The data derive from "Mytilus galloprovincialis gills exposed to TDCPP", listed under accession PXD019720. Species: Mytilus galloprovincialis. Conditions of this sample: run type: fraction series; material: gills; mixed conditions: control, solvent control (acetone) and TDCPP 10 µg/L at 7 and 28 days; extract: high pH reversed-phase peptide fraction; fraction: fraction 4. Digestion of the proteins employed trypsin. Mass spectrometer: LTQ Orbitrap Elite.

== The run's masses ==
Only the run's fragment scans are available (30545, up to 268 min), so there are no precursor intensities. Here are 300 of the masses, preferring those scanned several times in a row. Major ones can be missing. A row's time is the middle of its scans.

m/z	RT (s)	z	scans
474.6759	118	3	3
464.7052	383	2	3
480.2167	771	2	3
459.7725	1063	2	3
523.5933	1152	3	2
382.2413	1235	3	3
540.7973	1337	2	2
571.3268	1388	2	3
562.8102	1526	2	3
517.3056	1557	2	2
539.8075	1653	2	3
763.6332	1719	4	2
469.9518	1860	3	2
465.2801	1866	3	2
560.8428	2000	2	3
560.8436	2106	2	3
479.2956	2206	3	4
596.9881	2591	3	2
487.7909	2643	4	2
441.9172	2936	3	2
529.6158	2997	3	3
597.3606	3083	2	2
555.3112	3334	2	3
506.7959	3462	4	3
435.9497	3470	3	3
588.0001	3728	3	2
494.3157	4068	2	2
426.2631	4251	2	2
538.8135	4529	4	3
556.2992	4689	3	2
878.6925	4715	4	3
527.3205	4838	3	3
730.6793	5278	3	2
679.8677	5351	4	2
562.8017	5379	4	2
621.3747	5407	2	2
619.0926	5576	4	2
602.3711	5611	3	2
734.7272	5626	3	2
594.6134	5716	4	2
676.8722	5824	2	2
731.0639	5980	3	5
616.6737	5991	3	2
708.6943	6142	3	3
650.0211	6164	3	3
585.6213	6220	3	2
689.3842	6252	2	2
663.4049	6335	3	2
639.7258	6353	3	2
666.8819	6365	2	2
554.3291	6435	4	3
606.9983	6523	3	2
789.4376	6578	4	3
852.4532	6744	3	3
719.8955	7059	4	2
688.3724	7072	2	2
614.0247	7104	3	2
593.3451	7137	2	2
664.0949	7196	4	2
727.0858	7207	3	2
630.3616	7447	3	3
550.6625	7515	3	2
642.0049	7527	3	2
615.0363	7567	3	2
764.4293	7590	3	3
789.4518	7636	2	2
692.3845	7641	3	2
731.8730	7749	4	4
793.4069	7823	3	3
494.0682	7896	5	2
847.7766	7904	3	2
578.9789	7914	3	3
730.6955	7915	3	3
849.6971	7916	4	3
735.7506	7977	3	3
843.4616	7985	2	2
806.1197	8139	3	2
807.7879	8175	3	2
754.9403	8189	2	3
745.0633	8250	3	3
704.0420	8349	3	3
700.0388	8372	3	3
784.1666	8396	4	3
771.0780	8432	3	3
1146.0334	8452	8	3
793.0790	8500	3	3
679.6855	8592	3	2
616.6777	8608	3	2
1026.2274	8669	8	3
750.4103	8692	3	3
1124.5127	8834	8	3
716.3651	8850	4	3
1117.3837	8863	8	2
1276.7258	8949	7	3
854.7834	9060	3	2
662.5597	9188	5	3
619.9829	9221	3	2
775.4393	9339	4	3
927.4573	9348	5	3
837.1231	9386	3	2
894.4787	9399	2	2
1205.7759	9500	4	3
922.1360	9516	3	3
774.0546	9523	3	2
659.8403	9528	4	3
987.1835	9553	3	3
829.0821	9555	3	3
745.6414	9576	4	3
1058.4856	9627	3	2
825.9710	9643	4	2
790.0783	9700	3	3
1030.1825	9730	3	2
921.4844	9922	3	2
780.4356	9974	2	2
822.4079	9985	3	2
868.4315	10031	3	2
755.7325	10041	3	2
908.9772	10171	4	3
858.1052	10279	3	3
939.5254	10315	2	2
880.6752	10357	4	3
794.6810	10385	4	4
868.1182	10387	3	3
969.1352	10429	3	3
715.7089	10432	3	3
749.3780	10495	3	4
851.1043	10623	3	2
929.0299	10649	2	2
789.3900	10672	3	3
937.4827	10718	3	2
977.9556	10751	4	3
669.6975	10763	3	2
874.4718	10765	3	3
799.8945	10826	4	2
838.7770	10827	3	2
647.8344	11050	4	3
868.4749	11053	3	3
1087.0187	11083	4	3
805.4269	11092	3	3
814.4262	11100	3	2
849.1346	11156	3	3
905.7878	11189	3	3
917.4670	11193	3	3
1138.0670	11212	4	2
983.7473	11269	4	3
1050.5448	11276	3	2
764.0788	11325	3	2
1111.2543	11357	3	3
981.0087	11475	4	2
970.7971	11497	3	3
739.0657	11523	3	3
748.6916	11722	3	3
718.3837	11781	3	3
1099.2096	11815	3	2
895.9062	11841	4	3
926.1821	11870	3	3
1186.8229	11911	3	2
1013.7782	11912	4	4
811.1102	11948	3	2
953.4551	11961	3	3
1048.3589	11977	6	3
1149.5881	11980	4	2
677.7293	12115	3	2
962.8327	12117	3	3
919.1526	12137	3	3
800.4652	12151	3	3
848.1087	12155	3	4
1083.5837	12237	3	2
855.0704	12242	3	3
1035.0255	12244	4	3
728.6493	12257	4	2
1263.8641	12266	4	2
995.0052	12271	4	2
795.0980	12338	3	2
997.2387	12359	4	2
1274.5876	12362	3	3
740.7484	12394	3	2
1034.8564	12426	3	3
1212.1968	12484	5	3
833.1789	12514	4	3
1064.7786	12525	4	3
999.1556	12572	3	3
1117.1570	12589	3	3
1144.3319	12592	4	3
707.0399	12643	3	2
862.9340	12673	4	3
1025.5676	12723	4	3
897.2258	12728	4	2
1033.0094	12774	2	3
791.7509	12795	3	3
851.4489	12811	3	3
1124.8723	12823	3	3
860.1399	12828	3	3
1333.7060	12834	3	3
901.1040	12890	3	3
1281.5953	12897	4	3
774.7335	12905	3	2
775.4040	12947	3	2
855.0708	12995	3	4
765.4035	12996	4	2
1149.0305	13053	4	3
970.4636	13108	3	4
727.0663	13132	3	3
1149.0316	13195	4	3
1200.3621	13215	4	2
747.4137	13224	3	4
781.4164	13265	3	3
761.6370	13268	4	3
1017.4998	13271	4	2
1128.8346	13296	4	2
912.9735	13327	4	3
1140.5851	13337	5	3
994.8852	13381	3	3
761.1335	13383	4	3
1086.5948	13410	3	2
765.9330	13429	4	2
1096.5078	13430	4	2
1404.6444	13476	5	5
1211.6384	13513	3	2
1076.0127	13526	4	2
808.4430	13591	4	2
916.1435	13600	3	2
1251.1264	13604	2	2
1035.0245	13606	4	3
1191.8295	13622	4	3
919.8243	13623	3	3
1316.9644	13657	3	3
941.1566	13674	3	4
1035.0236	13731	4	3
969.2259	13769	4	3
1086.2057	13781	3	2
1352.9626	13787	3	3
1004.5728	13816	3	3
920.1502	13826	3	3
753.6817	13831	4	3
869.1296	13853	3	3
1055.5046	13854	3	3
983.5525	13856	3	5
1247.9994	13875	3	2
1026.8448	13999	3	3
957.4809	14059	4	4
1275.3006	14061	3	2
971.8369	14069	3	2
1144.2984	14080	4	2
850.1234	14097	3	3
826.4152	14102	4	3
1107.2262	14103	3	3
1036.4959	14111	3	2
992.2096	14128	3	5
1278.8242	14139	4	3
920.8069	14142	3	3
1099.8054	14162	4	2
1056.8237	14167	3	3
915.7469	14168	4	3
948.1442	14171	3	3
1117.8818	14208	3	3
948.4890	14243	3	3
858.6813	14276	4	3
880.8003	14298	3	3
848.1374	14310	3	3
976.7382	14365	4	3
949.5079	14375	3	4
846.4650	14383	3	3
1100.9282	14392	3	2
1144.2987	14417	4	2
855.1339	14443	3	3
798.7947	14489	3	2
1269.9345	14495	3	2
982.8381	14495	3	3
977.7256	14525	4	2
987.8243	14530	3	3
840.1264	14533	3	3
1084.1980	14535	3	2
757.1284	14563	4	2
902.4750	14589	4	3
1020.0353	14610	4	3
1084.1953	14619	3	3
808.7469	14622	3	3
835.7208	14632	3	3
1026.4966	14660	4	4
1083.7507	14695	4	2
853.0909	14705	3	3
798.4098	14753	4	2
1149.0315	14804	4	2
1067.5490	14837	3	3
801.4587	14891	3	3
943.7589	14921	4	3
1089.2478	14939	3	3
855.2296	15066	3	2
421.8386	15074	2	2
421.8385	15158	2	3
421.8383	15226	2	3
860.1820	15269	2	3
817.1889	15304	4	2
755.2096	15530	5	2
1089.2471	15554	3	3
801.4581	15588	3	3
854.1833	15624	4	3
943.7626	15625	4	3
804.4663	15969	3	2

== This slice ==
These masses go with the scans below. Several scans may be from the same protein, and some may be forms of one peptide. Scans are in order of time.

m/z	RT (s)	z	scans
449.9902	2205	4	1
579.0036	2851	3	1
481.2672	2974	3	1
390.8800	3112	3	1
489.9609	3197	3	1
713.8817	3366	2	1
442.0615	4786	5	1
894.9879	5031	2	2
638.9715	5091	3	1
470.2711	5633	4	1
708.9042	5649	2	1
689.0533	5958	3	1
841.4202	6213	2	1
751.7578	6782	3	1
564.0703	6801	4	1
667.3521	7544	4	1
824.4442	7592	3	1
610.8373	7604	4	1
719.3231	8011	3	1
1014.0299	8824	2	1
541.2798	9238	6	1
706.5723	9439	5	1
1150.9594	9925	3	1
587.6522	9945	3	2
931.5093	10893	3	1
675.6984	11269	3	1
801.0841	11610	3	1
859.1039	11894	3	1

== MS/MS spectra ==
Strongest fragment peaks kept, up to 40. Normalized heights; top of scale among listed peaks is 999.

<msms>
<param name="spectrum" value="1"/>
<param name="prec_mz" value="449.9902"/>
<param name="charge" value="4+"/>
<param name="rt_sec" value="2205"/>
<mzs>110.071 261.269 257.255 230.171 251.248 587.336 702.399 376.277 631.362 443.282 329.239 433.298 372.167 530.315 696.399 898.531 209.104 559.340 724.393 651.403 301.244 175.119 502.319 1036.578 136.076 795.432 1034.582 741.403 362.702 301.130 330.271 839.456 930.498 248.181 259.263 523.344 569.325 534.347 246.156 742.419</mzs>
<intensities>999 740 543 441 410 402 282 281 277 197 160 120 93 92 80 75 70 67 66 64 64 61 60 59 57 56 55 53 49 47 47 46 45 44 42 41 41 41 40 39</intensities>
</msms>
Possible identities:
1. (tmt)-VNSGHAYHAD(-h2o)TGK(tmt) (leaning)
2. (tmt)-VNSGHAYHADT(-h2o)GK(tmt) (doubtful)
Ions assigned (best match): 110.071 imm H, 230.171 tag ion, 587.336 b(4)+, 702.399 y(5)+, 376.277 y(1)+, 631.362 y(4)+, 443.282 b(2)+, 329.239 b(1)+, 433.298 y(2)+, 372.167 HAY internal, 530.315 b(3)+, 696.399 a(5)+, 209.104 HA internal, 559.340 a(4)+, 724.393 b(5)+, 301.244 a(1)+, 502.319 a(3)+, 136.076 imm Y, 795.432 b(6)+, 362.702 b(5)++, 301.130 YH internal, 839.456 y(6)+, 569.325 b(4)-H2O+, 534.347 y(3)+

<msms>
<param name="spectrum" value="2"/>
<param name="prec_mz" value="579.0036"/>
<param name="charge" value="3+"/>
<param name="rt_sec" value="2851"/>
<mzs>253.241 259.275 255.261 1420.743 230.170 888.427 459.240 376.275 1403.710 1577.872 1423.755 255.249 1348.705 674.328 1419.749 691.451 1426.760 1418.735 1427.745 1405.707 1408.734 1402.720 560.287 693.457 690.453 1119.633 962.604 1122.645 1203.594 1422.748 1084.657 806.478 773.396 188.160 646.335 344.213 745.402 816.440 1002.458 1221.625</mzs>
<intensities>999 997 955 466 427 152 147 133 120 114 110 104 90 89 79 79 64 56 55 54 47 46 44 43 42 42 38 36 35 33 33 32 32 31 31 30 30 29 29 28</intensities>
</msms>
Possible identities:
1. (tmt)-NDTNVDNK(tmt)K(tmt) (fairly confident)
Ions assigned: 230.170 tag ion, 888.427 b(6)+, 459.240 b(2)+, 376.275 y(1)+, 674.328 b(4)+, 560.287 b(3)+, 962.604 y(4)+, 773.396 b(5)+, 646.335 a(4)+, 344.213 b(1)+, 745.402 a(5)+, 1002.458 b(7)+

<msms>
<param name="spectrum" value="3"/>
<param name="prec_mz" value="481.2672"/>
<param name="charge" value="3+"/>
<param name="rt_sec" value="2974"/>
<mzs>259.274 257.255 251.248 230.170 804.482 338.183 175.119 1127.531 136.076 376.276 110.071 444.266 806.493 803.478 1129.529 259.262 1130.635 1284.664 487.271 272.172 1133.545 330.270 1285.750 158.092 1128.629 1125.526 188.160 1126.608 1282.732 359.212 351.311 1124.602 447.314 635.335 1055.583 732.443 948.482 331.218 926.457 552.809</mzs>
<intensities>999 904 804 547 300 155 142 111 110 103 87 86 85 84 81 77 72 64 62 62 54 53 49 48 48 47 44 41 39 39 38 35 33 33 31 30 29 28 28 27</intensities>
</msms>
Possible identities:
1. (tmt)-EQMK(tmt)EYR (fairly confident)
Ions assigned: 230.170 tag ion, 338.183 y(2)+, 175.119 y(1)+, 136.076 imm Y, 487.271 b(2)+, 158.092 y(1)-NH3+, 359.212 b(1)+, 331.218 a(1)+, 552.809 b(5)++

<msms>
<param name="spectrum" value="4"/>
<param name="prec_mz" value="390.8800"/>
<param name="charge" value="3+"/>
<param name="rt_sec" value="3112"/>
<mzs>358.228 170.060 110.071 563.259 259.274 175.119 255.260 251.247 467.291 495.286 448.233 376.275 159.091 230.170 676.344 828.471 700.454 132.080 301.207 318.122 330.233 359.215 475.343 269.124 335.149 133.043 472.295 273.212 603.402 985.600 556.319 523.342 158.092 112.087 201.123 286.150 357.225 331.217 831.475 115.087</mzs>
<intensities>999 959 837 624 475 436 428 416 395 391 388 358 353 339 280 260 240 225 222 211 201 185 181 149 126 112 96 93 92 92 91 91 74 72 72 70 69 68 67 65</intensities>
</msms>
Possible identities:
1. (tmt)-AGHLDLC(cam)R (confident)
Ions assigned: 358.228 b(2)+, 110.071 imm H, 563.259 y(4)+, 175.119 y(1)+, 467.291 a(3)+, 495.286 b(3)+, 448.233 y(3)+, 230.170 tag ion, 676.344 y(5)+, 301.207 b(1)+, 318.122 y(2)-NH3+, 330.233 a(2)+, 335.149 y(2)+, 133.043 imm C(cam), 273.212 a(1)+, 158.092 y(1)-NH3+, 112.087 imm R-NH3

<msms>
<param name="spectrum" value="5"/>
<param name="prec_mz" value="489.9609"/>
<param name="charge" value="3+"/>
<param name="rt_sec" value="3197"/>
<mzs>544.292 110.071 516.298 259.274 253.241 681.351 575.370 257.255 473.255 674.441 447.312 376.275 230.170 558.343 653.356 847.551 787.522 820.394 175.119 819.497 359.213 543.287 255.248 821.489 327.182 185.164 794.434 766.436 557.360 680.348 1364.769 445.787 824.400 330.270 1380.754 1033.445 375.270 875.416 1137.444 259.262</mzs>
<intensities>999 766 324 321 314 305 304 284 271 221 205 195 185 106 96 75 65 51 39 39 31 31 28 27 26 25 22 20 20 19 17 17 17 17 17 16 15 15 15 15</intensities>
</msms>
Possible identities:
1. (tmt)-ENAHLVQAK(tmt) (confident)
Ions assigned: 544.292 b(3)+, 110.071 imm H, 516.298 a(3)+, 681.351 b(4)+, 575.370 y(3)+, 473.255 b(2)+, 674.441 y(4)+, 447.312 y(2)+, 376.275 y(1)+, 230.170 tag ion, 558.343 y(3)-NH3+, 653.356 a(4)+, 787.522 y(5)+, 359.213 b(1)+, 794.434 b(5)+, 766.436 a(5)+, 557.360 y(3)-H2O+

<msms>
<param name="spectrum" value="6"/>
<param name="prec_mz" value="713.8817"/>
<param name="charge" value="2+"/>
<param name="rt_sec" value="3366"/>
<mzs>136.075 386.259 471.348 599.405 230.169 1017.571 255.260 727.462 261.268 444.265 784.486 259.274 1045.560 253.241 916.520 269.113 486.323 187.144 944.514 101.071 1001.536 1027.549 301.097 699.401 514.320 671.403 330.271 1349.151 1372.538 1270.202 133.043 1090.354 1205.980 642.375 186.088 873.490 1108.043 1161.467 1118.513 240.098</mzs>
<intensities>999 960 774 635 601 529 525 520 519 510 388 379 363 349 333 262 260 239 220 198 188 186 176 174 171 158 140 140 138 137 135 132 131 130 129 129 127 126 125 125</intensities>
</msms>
Possible identities:
1. IK(tmt)QQGC(cam)TIYS (confident)
Ions assigned: 136.075 imm Y, 471.348 b(2)+, 599.405 b(3)+, 230.169 tag ion, 1017.571 a(7)+, 727.462 b(4)+, 784.486 b(5)+, 1045.560 b(7)+, 916.520 a(6)+, 269.113 y(2)+, 944.514 b(6)+, 101.071 imm Q, 1027.549 b(7)-H2O+, 671.403 K(tmt)QQG internal, 133.043 imm C(cam)

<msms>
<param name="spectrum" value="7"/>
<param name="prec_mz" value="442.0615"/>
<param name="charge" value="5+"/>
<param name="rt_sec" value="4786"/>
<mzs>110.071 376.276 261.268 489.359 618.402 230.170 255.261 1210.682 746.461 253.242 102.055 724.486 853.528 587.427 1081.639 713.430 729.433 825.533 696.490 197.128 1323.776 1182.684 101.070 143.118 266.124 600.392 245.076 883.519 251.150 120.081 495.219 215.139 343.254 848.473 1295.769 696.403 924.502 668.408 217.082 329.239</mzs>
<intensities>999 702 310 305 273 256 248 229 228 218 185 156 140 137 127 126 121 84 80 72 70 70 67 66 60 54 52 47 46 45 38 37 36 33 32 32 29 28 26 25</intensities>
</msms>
Possible identities:
1. (tmt)-K(tmt)HEIDELHQEIK(tmt) (confident)
Ions assigned: 110.071 imm H, 376.276 y(1)+, 489.359 y(2)+, 618.402 y(3)+, 230.170 tag ion, 1210.682 b(6)+, 746.461 y(4)+, 102.055 imm E, 724.486 b(2)+, 853.528 b(3)+, 587.427 b(1)+, 1081.639 b(5)+, 729.433 y(4)-NH3+, 825.533 a(3)+, 696.490 a(2)+, 1323.776 b(7)+, 1182.684 a(6)+, 101.070 imm Q, 266.124 HQ internal, 600.392 y(3)-H2O+, 245.076 DE internal, 883.519 y(5)+, 251.150 LH internal, 495.219 HEID internal, 1295.769 a(7)+, 217.082 DE-CO internal

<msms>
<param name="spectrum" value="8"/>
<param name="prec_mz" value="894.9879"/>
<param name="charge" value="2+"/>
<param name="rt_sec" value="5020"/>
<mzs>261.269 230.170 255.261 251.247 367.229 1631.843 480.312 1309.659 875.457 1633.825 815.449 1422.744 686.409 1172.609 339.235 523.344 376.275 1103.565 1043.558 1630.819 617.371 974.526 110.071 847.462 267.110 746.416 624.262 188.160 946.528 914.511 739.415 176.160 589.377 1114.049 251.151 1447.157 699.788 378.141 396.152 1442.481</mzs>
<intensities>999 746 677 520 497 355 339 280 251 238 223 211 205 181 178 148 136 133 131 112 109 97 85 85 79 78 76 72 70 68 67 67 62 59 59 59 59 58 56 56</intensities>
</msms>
Possible identities:
1. (tmt)-HLHEEVEYFK(tmt) (confident)
Ions assigned: 230.170 tag ion, 367.229 b(1)+, 480.312 b(2)+, 1309.659 y(8)+, 875.457 b(5)+, 815.449 y(4)+, 1422.744 y(9)+, 686.409 y(3)+, 1172.609 y(7)+, 339.235 a(1)+, 523.344 y(2)+, 376.275 y(1)+, 1103.565 b(7)+, 1043.558 y(6)+, 617.371 b(3)+, 974.526 b(6)+, 110.071 imm H, 847.462 a(5)+, 267.110 HE internal, 746.416 b(4)+, 946.528 a(6)+, 914.511 y(5)+, 589.377 a(3)+, 251.151 LH internal, 378.141 HEE-H2O internal, 396.152 HEE internal

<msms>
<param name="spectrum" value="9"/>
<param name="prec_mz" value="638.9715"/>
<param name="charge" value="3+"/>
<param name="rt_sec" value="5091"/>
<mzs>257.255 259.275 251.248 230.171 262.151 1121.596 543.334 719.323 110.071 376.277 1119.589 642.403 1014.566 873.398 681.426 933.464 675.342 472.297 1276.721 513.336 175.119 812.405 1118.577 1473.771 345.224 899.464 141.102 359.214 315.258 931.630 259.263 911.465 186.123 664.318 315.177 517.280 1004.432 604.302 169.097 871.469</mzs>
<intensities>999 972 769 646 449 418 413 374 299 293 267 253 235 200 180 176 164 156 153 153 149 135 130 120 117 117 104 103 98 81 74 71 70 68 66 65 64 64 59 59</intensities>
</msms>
Possible identities:
1. (tmt)-VDC(cam)DPGMVHASGDGLR (confident)
Ions assigned: 230.171 tag ion, 719.323 b(4)+, 110.071 imm H, 873.398 b(6)+, 675.342 y(7)+, 175.119 y(1)+, 812.405 y(8)+, 345.224 y(3)+, 911.465 y(9)+, 517.280 y(5)+, 1004.432 b(7)+, 604.302 b(3)+

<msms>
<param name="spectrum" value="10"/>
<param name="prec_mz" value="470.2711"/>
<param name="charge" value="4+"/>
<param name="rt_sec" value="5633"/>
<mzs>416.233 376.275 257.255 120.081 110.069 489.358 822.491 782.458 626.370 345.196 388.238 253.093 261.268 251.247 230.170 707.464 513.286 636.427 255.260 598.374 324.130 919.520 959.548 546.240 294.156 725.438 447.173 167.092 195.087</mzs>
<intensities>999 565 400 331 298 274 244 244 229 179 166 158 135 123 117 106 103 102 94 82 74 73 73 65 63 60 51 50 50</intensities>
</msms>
Possible identities:
1. (tmt)-DAPIVGHHDAFLK(tmt) (confident)
Ions assigned: 416.233 b(2)+, 376.275 y(1)+, 120.081 imm F, 110.069 imm H, 489.358 y(2)+, 822.491 y(5)+, 782.458 b(6)+, 626.370 b(4)+, 345.196 b(1)+, 388.238 a(2)+, 253.093 HD internal, 230.170 tag ion, 707.464 y(4)+, 513.286 b(3)+, 636.427 y(3)+, 598.374 a(4)+, 324.130 HDA internal, 919.520 b(7)+, 959.548 y(6)+, 294.156 VGH internal, 725.438 b(5)+, 447.173 GHHD internal, 167.092 GH-CO internal, 195.087 GH internal

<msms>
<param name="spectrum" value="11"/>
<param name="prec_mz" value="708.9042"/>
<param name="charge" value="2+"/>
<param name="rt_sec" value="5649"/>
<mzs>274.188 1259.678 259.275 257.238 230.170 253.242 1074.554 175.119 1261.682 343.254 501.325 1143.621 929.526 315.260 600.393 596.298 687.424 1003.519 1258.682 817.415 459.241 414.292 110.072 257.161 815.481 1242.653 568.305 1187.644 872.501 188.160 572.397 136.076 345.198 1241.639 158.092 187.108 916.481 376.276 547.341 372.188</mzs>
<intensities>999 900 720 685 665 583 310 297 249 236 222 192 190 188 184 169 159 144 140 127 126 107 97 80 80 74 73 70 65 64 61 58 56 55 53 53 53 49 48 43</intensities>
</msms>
Possible identities:
1. (tmt)-LASVSQGGVDVR (confident)
Ions assigned: 274.188 y(2)+, 230.170 tag ion, 1074.554 y(11)+, 175.119 y(1)+, 343.254 b(1)+, 501.325 b(3)+, 1143.621 b(10)+, 929.526 b(8)+, 315.260 a(1)+, 600.393 b(4)+, 687.424 b(5)+, 1003.519 y(10)+, 817.415 y(8)+, 414.292 b(2)+, 257.161 y(2)-NH3+, 815.481 b(6)+, 872.501 b(7)+, 572.397 a(4)+, 158.092 y(1)-NH3+, 187.108 SV internal, 916.481 y(9)+, 372.188 y(3)-NH3+

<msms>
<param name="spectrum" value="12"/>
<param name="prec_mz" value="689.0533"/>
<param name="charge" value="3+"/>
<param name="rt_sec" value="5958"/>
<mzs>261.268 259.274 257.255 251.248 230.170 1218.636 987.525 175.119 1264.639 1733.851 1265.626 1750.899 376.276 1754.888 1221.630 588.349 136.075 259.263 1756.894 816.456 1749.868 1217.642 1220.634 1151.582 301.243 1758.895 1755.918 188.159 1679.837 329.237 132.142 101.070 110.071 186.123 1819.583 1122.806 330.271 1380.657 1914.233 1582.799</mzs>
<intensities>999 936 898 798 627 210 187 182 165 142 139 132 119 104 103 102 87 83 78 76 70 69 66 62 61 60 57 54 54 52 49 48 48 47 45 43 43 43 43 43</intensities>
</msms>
Possible identities:
1. (tmt)-VK(tmt)DNYGNEVTQLAR (fairly confident)
Ions assigned: 230.170 tag ion, 987.525 y(9)+, 175.119 y(1)+, 1264.639 y(11)+, 588.349 y(5)+, 136.075 imm Y, 816.456 y(7)+, 301.243 a(1)+, 329.237 b(1)+, 101.070 imm Q

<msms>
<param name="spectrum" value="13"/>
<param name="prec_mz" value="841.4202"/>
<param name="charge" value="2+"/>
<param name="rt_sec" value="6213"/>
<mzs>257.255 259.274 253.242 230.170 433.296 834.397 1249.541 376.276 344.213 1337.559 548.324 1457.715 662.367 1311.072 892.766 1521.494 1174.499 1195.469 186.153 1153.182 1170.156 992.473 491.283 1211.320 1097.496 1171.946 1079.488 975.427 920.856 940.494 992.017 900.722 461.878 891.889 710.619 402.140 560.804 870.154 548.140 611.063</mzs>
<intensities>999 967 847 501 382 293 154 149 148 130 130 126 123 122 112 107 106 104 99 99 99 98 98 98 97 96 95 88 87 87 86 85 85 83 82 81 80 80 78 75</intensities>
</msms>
Possible identities:
1. (tmt)-NFNNDWNN(deam)GK(tmt) (confident)
Ions assigned: 230.170 tag ion, 433.296 y(2)+, 834.397 b(5)+, 1249.541 b(8)+, 376.276 y(1)+, 344.213 b(1)+, 548.324 y(3)+, 662.367 y(4)+, 491.283 b(2)+

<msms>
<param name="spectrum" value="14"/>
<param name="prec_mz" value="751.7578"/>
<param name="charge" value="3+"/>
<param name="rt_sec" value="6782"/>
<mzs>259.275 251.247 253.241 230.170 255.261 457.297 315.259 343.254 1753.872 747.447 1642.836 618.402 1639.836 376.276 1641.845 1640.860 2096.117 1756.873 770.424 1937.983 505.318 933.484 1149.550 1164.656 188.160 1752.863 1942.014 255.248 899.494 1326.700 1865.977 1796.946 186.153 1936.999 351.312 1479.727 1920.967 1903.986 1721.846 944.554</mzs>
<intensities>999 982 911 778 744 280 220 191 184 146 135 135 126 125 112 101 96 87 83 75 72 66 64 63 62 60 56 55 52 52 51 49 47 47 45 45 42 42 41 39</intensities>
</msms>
Possible identities:
1. (tmt)-INPSEYSEK(tmt)ELEK(tmt) (confident)
Ions assigned: 230.170 tag ion, 457.297 b(2)+, 315.259 a(1)+, 343.254 b(1)+, 747.447 y(4)+, 618.402 y(3)+, 376.276 y(1)+, 770.424 b(5)+, 505.318 y(2)+, 933.484 b(6)+

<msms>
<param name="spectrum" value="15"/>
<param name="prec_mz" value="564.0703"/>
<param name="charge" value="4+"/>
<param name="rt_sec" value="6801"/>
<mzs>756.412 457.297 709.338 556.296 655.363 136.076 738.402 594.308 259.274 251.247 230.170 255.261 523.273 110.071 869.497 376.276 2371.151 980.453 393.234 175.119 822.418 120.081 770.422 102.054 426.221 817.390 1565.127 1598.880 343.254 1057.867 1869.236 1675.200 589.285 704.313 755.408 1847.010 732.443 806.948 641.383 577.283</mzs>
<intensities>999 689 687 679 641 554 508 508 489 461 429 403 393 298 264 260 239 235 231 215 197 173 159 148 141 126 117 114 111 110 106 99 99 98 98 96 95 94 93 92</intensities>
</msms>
The same neutral mass as scan 14, in a different charge state and at about the same time. The peaks in common include that scan's b(1)+, b(2)+, b(5)+ and y(1)+.
Possible identities:
1. (tmt)-INPSEYSEK(tmt)ELEK(tmt) (fairly confident)
Ions assigned: 457.297 b(2)+, 136.076 imm Y, 230.170 tag ion, 376.276 y(1)+, 770.422 b(5)+, 102.054 imm E, 343.254 b(1)+, 806.948 y(9)++, 641.383 b(4)+

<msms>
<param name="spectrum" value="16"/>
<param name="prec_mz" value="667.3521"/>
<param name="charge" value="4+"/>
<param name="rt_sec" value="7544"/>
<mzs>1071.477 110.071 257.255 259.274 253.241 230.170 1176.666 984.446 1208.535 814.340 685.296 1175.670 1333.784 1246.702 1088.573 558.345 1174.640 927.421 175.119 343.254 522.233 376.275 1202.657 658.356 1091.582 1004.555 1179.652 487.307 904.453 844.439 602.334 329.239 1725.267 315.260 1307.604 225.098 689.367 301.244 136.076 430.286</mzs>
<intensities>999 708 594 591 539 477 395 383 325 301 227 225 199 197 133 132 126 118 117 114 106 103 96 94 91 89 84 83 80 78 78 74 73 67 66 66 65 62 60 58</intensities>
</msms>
Possible identities:
1. (tmt)-ISGASEK(tmt)DIVHSGLEYSMER (confident)
Ions assigned: 1071.477 y(9)+, 110.071 imm H, 230.170 tag ion, 984.446 y(8)+, 1208.535 y(10)+, 814.340 y(6)+, 685.296 y(5)+, 1246.702 b(8)+, 558.345 b(4)+, 927.421 y(7)+, 175.119 y(1)+, 343.254 b(1)+, 522.233 y(4)+, 487.307 b(3)+, 602.334 EK(tmt)D internal, 315.260 a(1)+, 1307.604 y(11)+, 225.098 HS internal, 689.367 SEK(tmt)D internal, 136.076 imm Y, 430.286 b(2)+

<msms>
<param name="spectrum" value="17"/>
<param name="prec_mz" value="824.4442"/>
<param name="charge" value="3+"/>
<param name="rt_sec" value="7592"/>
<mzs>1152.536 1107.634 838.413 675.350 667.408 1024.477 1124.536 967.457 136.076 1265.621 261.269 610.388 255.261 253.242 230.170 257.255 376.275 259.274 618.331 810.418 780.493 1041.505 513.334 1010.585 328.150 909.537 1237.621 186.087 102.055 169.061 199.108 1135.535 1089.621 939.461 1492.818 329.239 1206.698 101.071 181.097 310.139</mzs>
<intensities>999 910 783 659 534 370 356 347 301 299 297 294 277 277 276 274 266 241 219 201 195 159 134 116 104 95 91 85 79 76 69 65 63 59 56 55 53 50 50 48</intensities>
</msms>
Possible identities:
1. (tmt)-VSSDGYEGQLVPTEIGPHK(tmt) (confident)
Ions assigned: 1152.536 b(9)+, 1107.634 y(8)+, 838.413 b(6)+, 675.350 b(5)+, 667.408 y(4)+, 1024.477 b(8)+, 1124.536 a(9)+, 967.457 b(7)+, 136.076 imm Y, 1265.621 b(10)+, 610.388 y(3)+, 230.170 tag ion, 376.275 y(1)+, 618.331 b(4)+, 810.418 a(6)+, 780.493 y(5)+, 513.334 y(2)+, 1010.585 y(7)+, 328.150 PTE internal, 909.537 y(6)+, 1237.621 a(10)+, 186.087 GQ internal, 102.055 imm E, 199.108 PT internal, 1089.621 y(8)-H2O+, 939.461 a(7)+, 329.239 b(1)+, 1206.698 y(9)+, 101.071 imm Q, 181.097 PT-H2O internal, 310.139 PTE-H2O internal

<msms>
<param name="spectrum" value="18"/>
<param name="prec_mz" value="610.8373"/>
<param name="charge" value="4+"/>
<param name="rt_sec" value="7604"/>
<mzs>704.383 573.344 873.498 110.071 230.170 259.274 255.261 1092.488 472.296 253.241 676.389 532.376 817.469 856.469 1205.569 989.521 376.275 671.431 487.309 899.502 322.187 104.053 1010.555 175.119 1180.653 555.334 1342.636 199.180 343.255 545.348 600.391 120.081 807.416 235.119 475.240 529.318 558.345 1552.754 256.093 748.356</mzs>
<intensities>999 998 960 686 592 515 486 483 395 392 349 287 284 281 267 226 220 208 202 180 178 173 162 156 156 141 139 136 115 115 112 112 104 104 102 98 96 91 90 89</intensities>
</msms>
Possible identities:
1. (tmt)-IETMLGDTAVAVHPEDK(tmt)R (confident)
Ions assigned: 704.383 b(4)+, 573.344 b(3)+, 873.498 y(5)+, 110.071 imm H, 230.170 tag ion, 472.296 b(2)+, 676.389 a(4)+, 532.376 y(2)+, 817.469 b(5)+, 989.521 b(7)+, 104.053 imm M, 1010.555 y(6)+, 175.119 y(1)+, 1180.653 y(8)+, 555.334 b(3)-H2O+, 343.255 b(1)+, 545.348 a(3)+, 235.119 HP internal

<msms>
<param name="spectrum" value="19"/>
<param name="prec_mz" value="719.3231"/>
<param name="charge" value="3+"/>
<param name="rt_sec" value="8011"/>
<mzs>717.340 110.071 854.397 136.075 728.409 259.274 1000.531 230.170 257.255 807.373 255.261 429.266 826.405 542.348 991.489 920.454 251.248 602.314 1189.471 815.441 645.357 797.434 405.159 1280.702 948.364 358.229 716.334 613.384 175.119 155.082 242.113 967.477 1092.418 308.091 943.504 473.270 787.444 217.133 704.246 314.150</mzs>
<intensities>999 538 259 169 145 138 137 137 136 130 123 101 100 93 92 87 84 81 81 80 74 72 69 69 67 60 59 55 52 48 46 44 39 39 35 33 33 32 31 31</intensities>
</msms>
Possible identities:
1. (tmt)-WGEDHIPGSPFC(cam)VHC(cam)E (confident)
Ions assigned: 717.340 b(4)+, 110.071 imm H, 854.397 b(5)+, 230.170 tag ion, 826.405 a(5)+, 602.314 b(3)+, 1189.471 y(10)+, 405.159 PFC(cam) internal, 948.364 y(7)+, 155.082 PG internal, 242.113 PGS internal, 967.477 b(6)+, 1092.418 y(9)+, 308.091 y(2)+, 473.270 b(2)+, 704.246 y(5)+
Likely co-fragmented peptide: (tmt)-QALADSAGGYAINFQQDR [z=3] - 175.119 y(1)+, 429.266 b(2)+, 542.348 b(3)+, 613.384 b(4)+, 728.409 b(5)+, 807.373 y(6)+, 815.441 b(6)+, 920.454 y(7)+, 943.504 b(8)+, 991.489 y(8)+

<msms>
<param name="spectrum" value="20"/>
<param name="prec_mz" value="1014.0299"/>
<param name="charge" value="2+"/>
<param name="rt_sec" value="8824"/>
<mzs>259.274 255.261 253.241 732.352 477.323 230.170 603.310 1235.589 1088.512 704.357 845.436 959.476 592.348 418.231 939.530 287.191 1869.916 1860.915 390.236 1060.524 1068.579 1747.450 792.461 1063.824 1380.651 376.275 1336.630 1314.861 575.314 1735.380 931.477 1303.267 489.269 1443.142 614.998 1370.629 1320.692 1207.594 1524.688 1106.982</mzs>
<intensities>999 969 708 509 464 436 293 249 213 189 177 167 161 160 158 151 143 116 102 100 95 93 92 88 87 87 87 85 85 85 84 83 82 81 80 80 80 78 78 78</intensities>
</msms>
Possible identities:
1. (tmt)-GMANELNEFTVDTK(tmt) (confident)
Ions assigned: 732.352 b(5)+, 477.323 y(2)+, 230.170 tag ion, 603.310 b(4)+, 1235.589 b(9)+, 1088.512 b(8)+, 704.357 y(10)-NH3++, 845.436 b(6)+, 959.476 b(7)+, 592.348 y(3)+, 418.231 b(2)+, 939.530 y(6)+, 287.191 b(1)+, 390.236 a(2)+, 1060.524 a(8)+, 1068.579 y(7)+, 792.461 y(5)+, 376.275 y(1)+, 1336.630 b(10)+, 575.314 a(4)+, 489.269 b(3)+, 1207.594 a(9)+

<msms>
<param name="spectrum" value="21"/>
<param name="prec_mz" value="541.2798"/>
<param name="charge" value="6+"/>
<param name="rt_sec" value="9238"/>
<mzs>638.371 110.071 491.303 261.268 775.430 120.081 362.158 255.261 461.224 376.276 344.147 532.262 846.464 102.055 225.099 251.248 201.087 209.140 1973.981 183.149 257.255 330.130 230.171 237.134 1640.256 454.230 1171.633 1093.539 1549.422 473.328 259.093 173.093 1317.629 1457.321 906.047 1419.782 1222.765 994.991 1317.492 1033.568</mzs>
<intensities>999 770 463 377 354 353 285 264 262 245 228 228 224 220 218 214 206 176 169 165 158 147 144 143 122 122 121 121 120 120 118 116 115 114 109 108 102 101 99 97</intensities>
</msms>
Possible identities:
1. SHHVAFSAELTHPIENIAAEEIAHFDK(tmt) (fairly confident)
Ions assigned: 638.371 y(3)+, 110.071 imm H, 491.303 y(2)+, 775.430 y(4)+, 120.081 imm F, 362.158 b(3)+, 461.224 b(4)+, 376.276 y(1)+, 344.147 b(3)-H2O+, 532.262 b(5)+, 846.464 y(5)+, 102.055 imm E, 225.099 b(2)+, 201.087 AE internal, 209.140 HV-CO internal, 330.130 AEE internal, 230.171 tag ion, 237.134 HV internal, 454.230 PIEN internal, 259.093 EE internal, 173.093 AE-CO internal, 1317.629 b(12)+

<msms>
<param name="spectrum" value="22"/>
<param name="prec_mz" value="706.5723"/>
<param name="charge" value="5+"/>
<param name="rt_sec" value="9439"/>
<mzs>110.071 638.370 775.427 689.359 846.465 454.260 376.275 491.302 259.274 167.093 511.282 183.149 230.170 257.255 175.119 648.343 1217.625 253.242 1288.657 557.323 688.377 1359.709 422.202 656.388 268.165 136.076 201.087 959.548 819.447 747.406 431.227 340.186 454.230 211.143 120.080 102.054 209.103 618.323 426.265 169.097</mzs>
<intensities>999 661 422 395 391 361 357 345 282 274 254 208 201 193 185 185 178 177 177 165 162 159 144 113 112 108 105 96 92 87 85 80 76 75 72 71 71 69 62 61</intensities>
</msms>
Possible identities:
1. (tmt)-SHH(cam)VAFSAELTHPIENIAAEEIAHFDK(tmt) (tentative)
2. (tmt)-SH(cam)HVAFSAELTHPIENIAAEEIAHFDK(tmt) (doubtful)
Ions assigned (best match): 110.071 imm H, 638.370 y(3)+, 775.427 y(4)+, 846.465 y(5)+, 454.260 b(2)+, 376.275 y(1)+, 491.302 y(2)+, 183.149 PI-CO internal, 230.170 tag ion, 648.343 b(3)+, 1217.625 y(8)+, 1359.709 y(10)+, 201.087 AE internal, 959.548 y(6)+, 747.406 b(4)+, 340.186 PIE internal, 454.230 PIEN internal, 211.143 PI internal, 120.080 imm F, 102.054 imm E, 209.103 AH internal, 426.265 a(2)+

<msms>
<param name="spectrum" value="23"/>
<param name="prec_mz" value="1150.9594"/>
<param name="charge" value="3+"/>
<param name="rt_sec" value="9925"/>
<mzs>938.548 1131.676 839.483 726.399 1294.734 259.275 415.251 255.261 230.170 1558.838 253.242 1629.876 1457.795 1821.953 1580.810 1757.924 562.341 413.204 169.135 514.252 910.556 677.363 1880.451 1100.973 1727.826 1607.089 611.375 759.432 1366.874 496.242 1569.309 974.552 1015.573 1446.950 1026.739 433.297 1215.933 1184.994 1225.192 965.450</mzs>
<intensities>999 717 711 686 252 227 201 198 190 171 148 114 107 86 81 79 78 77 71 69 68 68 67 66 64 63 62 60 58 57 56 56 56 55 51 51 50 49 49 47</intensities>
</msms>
Possible identities:
1. (tmt)-ANPVDLVPVSETEIQATYYPK(tmt)DEGK(tmt) (confident)
Ions assigned: 938.548 b(7)+, 1131.676 y(6)+, 839.483 b(6)+, 726.399 b(5)+, 1294.734 y(7)+, 415.251 b(2)+, 230.170 tag ion, 1558.838 y(9)+, 1629.876 y(10)+, 1457.795 y(8)+, 1821.953 b(15)+, 1580.810 b(13)+, 1757.924 y(11)+, 562.341 y(3)+, 413.204 PVSE internal, 514.252 PVSET internal, 910.556 a(7)+, 677.363 y(4)+, 611.375 b(4)+, 433.297 y(2)+

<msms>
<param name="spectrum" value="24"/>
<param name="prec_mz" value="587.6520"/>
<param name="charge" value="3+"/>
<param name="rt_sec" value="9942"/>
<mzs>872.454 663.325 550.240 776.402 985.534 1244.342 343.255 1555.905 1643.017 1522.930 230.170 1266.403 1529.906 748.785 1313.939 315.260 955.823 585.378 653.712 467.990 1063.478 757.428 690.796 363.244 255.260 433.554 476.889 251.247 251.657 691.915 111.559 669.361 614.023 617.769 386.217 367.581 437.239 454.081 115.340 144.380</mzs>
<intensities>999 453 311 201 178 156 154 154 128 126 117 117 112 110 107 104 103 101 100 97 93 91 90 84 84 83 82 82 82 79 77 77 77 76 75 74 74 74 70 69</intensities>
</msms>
Possible identities: unidentified

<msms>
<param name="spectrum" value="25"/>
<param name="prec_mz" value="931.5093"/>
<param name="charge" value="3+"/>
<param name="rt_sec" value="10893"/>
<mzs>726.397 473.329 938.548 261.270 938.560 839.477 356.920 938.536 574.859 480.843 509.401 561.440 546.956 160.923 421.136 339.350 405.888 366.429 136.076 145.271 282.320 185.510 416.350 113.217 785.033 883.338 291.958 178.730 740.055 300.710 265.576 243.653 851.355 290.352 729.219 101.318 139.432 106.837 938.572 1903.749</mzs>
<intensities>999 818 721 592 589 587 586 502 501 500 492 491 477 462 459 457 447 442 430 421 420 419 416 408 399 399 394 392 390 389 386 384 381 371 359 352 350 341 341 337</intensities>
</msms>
Against scan 23, this peptide measures about 658.35 Da lighter. The peaks in common include that scan's b(5)+, b(6)+ and b(7)+. Shifted by that mass: scan 23's y(6)+ to 473.329 (y(2)+ here).
Possible identities:
1. (tmt)-ANPVDLVPVSETEIQATYYPK(tmt) (tentative)
Ions assigned: 726.397 b(5)+, 473.329 y(2)+, 938.548 b(7)+, 839.477 b(6)+, 136.076 imm Y

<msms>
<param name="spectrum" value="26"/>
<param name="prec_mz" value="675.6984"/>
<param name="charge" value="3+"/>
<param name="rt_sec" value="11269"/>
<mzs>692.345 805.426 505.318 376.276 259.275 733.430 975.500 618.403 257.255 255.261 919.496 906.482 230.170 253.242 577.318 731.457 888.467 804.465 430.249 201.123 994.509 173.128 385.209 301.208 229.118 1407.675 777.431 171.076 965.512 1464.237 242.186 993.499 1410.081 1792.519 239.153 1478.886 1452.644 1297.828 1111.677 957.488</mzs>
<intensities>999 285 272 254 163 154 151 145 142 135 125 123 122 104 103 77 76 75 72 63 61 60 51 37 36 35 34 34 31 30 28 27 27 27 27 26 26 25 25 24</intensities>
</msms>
Possible identities:
1. (tmt)-AEFDLTSLN(deam)ADLEK(tmt) (confident)
Ions assigned: 692.345 b(4)+, 805.426 b(5)+, 505.318 y(2)+, 376.276 y(1)+, 733.430 y(4)+, 975.500 b(7)-H2O+, 618.403 y(3)+, 919.496 y(6)+, 906.482 b(6)+, 230.170 tag ion, 577.318 b(3)+, 888.467 b(6)-H2O+, 804.465 y(5)+, 430.249 b(2)+, 201.123 SL internal, 173.128 SL-CO internal, 301.208 b(1)+, 229.118 DL internal, 1407.675 b(11)+, 777.431 a(5)+, 965.512 a(7)+, 993.499 b(7)+

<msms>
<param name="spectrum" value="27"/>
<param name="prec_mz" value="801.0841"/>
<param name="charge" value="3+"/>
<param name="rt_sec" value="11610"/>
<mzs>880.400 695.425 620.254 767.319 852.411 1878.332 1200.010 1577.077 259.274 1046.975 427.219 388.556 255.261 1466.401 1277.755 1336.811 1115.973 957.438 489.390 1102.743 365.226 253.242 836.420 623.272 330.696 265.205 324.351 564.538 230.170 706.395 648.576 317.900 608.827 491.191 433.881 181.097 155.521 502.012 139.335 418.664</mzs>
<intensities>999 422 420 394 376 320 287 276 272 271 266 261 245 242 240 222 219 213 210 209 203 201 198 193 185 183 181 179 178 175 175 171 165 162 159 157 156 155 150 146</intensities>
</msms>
Possible identities:
1. (tmt)-DDC(cam)FIPTIDASELGYVK(tmt) (fairly confident)
Ions assigned: 880.400 b(5)+, 695.425 y(4)+, 620.254 b(3)+, 767.319 b(4)+, 852.411 a(5)+, 427.219 PTID internal, 230.170 tag ion

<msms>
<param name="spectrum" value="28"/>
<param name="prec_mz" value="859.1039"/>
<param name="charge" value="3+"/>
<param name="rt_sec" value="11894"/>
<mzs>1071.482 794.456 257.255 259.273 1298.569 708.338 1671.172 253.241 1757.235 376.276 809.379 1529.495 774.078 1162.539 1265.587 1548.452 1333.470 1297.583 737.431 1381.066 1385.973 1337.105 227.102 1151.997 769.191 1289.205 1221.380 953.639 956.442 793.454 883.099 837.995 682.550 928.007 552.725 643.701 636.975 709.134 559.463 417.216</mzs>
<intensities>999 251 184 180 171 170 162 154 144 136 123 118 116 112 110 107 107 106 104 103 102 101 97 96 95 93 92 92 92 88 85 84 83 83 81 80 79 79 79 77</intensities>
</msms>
Possible identities:
1. (tmt)-FTDDTFDPEQAATIGVDFK(tmt) (fairly confident)
Ions assigned: 1071.482 b(7)+, 794.456 y(5)+, 708.338 b(4)+, 376.276 y(1)+, 809.379 b(5)+, 1297.583 b(9)+, 737.431 y(4)+, 956.442 b(6)+

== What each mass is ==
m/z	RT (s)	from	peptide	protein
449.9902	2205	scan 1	(tmt)-VNSGHAYHAD(-h2o)TGK(tmt) (site uncertain)	MgC1q6
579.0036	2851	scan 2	(tmt)-NDTNVDNK(tmt)K(tmt)	Calponin-homology (CH) domain-containing protein (A0A8B6CDM1)
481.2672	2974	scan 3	(tmt)-EQMK(tmt)EYR	14-3-3 protein epsilon (A0A8B6GKK5)
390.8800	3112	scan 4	(tmt)-AGHLDLC(cam)R	a variant or close relative of Uncharacterized protein (A0A8B6BMQ0)
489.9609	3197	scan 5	(tmt)-ENAHLVQAK(tmt)	glutamate dehydrogenase [NAD(P)(+)] (A0A8B6DQP9)
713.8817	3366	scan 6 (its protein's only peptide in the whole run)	IK(tmt)QQGC(cam)TIYS	lysozyme (A0A8B6D5E9) (rests on one peptide)
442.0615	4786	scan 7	(tmt)-K(tmt)HEIDELHQEIK(tmt)	MgC1q6
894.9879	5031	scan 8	(tmt)-HLHEEVEYFK(tmt)	MgC1q6
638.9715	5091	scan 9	(tmt)-VDC(cam)DPGMVHASGDGLR	Calponin-homology (CH) domain-containing protein (A0A8B6CDM1)
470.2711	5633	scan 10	(tmt)-DAPIVGHHDAFLK(tmt)	MgC1q6
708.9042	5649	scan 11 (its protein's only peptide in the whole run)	(tmt)-LASVSQGGVDVR	non-specific serine/threonine protein kinase (A0A8B6E8L2) (rests on one peptide)
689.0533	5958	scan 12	(tmt)-VK(tmt)DNYGNEVTQLAR	Nuclear protein localization protein 4 homolog (A0A8B6H989)
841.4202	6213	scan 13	(tmt)-NFNNDWNN(deam)GK(tmt)	Calponin-homology (CH) domain-containing protein (A0A8B6CDM1)
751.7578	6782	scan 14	(tmt)-INPSEYSEK(tmt)ELEK(tmt)	glutamate dehydrogenase [NAD(P)(+)] (A0A8B6DQP9)
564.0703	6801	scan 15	(tmt)-INPSEYSEK(tmt)ELEK(tmt)	glutamate dehydrogenase [NAD(P)(+)] (A0A8B6DQP9)
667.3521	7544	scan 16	(tmt)-ISGASEK(tmt)DIVHSGLEYSMER	glutamate dehydrogenase [NAD(P)(+)] (A0A8B6DQP9)
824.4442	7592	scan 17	(tmt)-VSSDGYEGQLVPTEIGPHK(tmt)	Calponin-homology (CH) domain-containing protein (A0A8B6CDM1)
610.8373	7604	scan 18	(tmt)-IETMLGDTAVAVHPEDK(tmt)R	valine--tRNA ligase (A0A8B6H0F3)
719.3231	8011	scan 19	(tmt)-WGEDHIPGSPFC(cam)VHC(cam)E	Calponin-homology (CH) domain-containing protein (A0A8B6CDM1)
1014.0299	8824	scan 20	(tmt)-GMANELNEFTVDTK(tmt)	Calponin-homology (CH) domain-containing protein (A0A8B6CDM1)
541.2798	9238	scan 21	SHHVAFSAELTHPIENIAAEEIAHFDK(tmt)	MgC1q6
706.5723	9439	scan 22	(tmt)-SHH(cam)VAFSAELTHPIENIAAEEIAHFDK(tmt) (only a guess)	MgC1q6, if the peptide is right
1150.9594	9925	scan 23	(tmt)-ANPVDLVPVSETEIQATYYPK(tmt)DEGK(tmt)	Calponin-homology (CH) domain-containing protein (A0A8B6CDM1)
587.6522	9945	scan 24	unlabelled	-
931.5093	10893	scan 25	(tmt)-ANPVDLVPVSETEIQATYYPK(tmt) (uncertain)	Calponin-homology (CH) domain-containing protein (A0A8B6CDM1), if the peptide is right
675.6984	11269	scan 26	(tmt)-AEFDLTSLN(deam)ADLEK(tmt)	MgC1q6
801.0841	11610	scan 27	(tmt)-DDC(cam)FIPTIDASELGYVK(tmt)	Nuclear protein localization protein 4 homolog (A0A8B6H989)
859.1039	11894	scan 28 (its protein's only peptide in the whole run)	(tmt)-FTDDTFDPEQAATIGVDFK(tmt)	small monomeric GTPase (A0A8B6C036) (rests on one peptide)

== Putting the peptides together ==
- Scans 1, 7, 8, 10, 21 and 26: 6 peptides of Putative C1q domain containing protein MgC1q6 (MgC1q6, F0V443). These scans cover residues 31-57, 78-126 and 129-141 of its 231 residues. Scan 22 may belong here too.
- Scans 2, 9, 13, 17, 19, 20 and 23: 7 peptides of Calponin-homology (CH) domain-containing protein (MGAL_10B092334B, A0A8B6CDM1). These scans cover residues 37-46, 867-885, 1436-1444, 1626-1650, 2171-2184, 2509-2524 and 2715-2730 of its 2730 residues. Scan 25 may belong here too.
- Scans 5, 14, 15 and 16: 3 peptides of glutamate dehydrogenase [NAD(P)(+)] (MGAL_10B037537, A0A8B6DQP9). These scans cover residues 172-184, 375-383 and 481-500 of its 542 residues.
- Scans 12 and 27: 2 peptides of Nuclear protein localization protein 4 homolog (MGAL_10B001544, A0A8B6H989). These scans cover residues 404-420 and 435-448 of its 622 residues.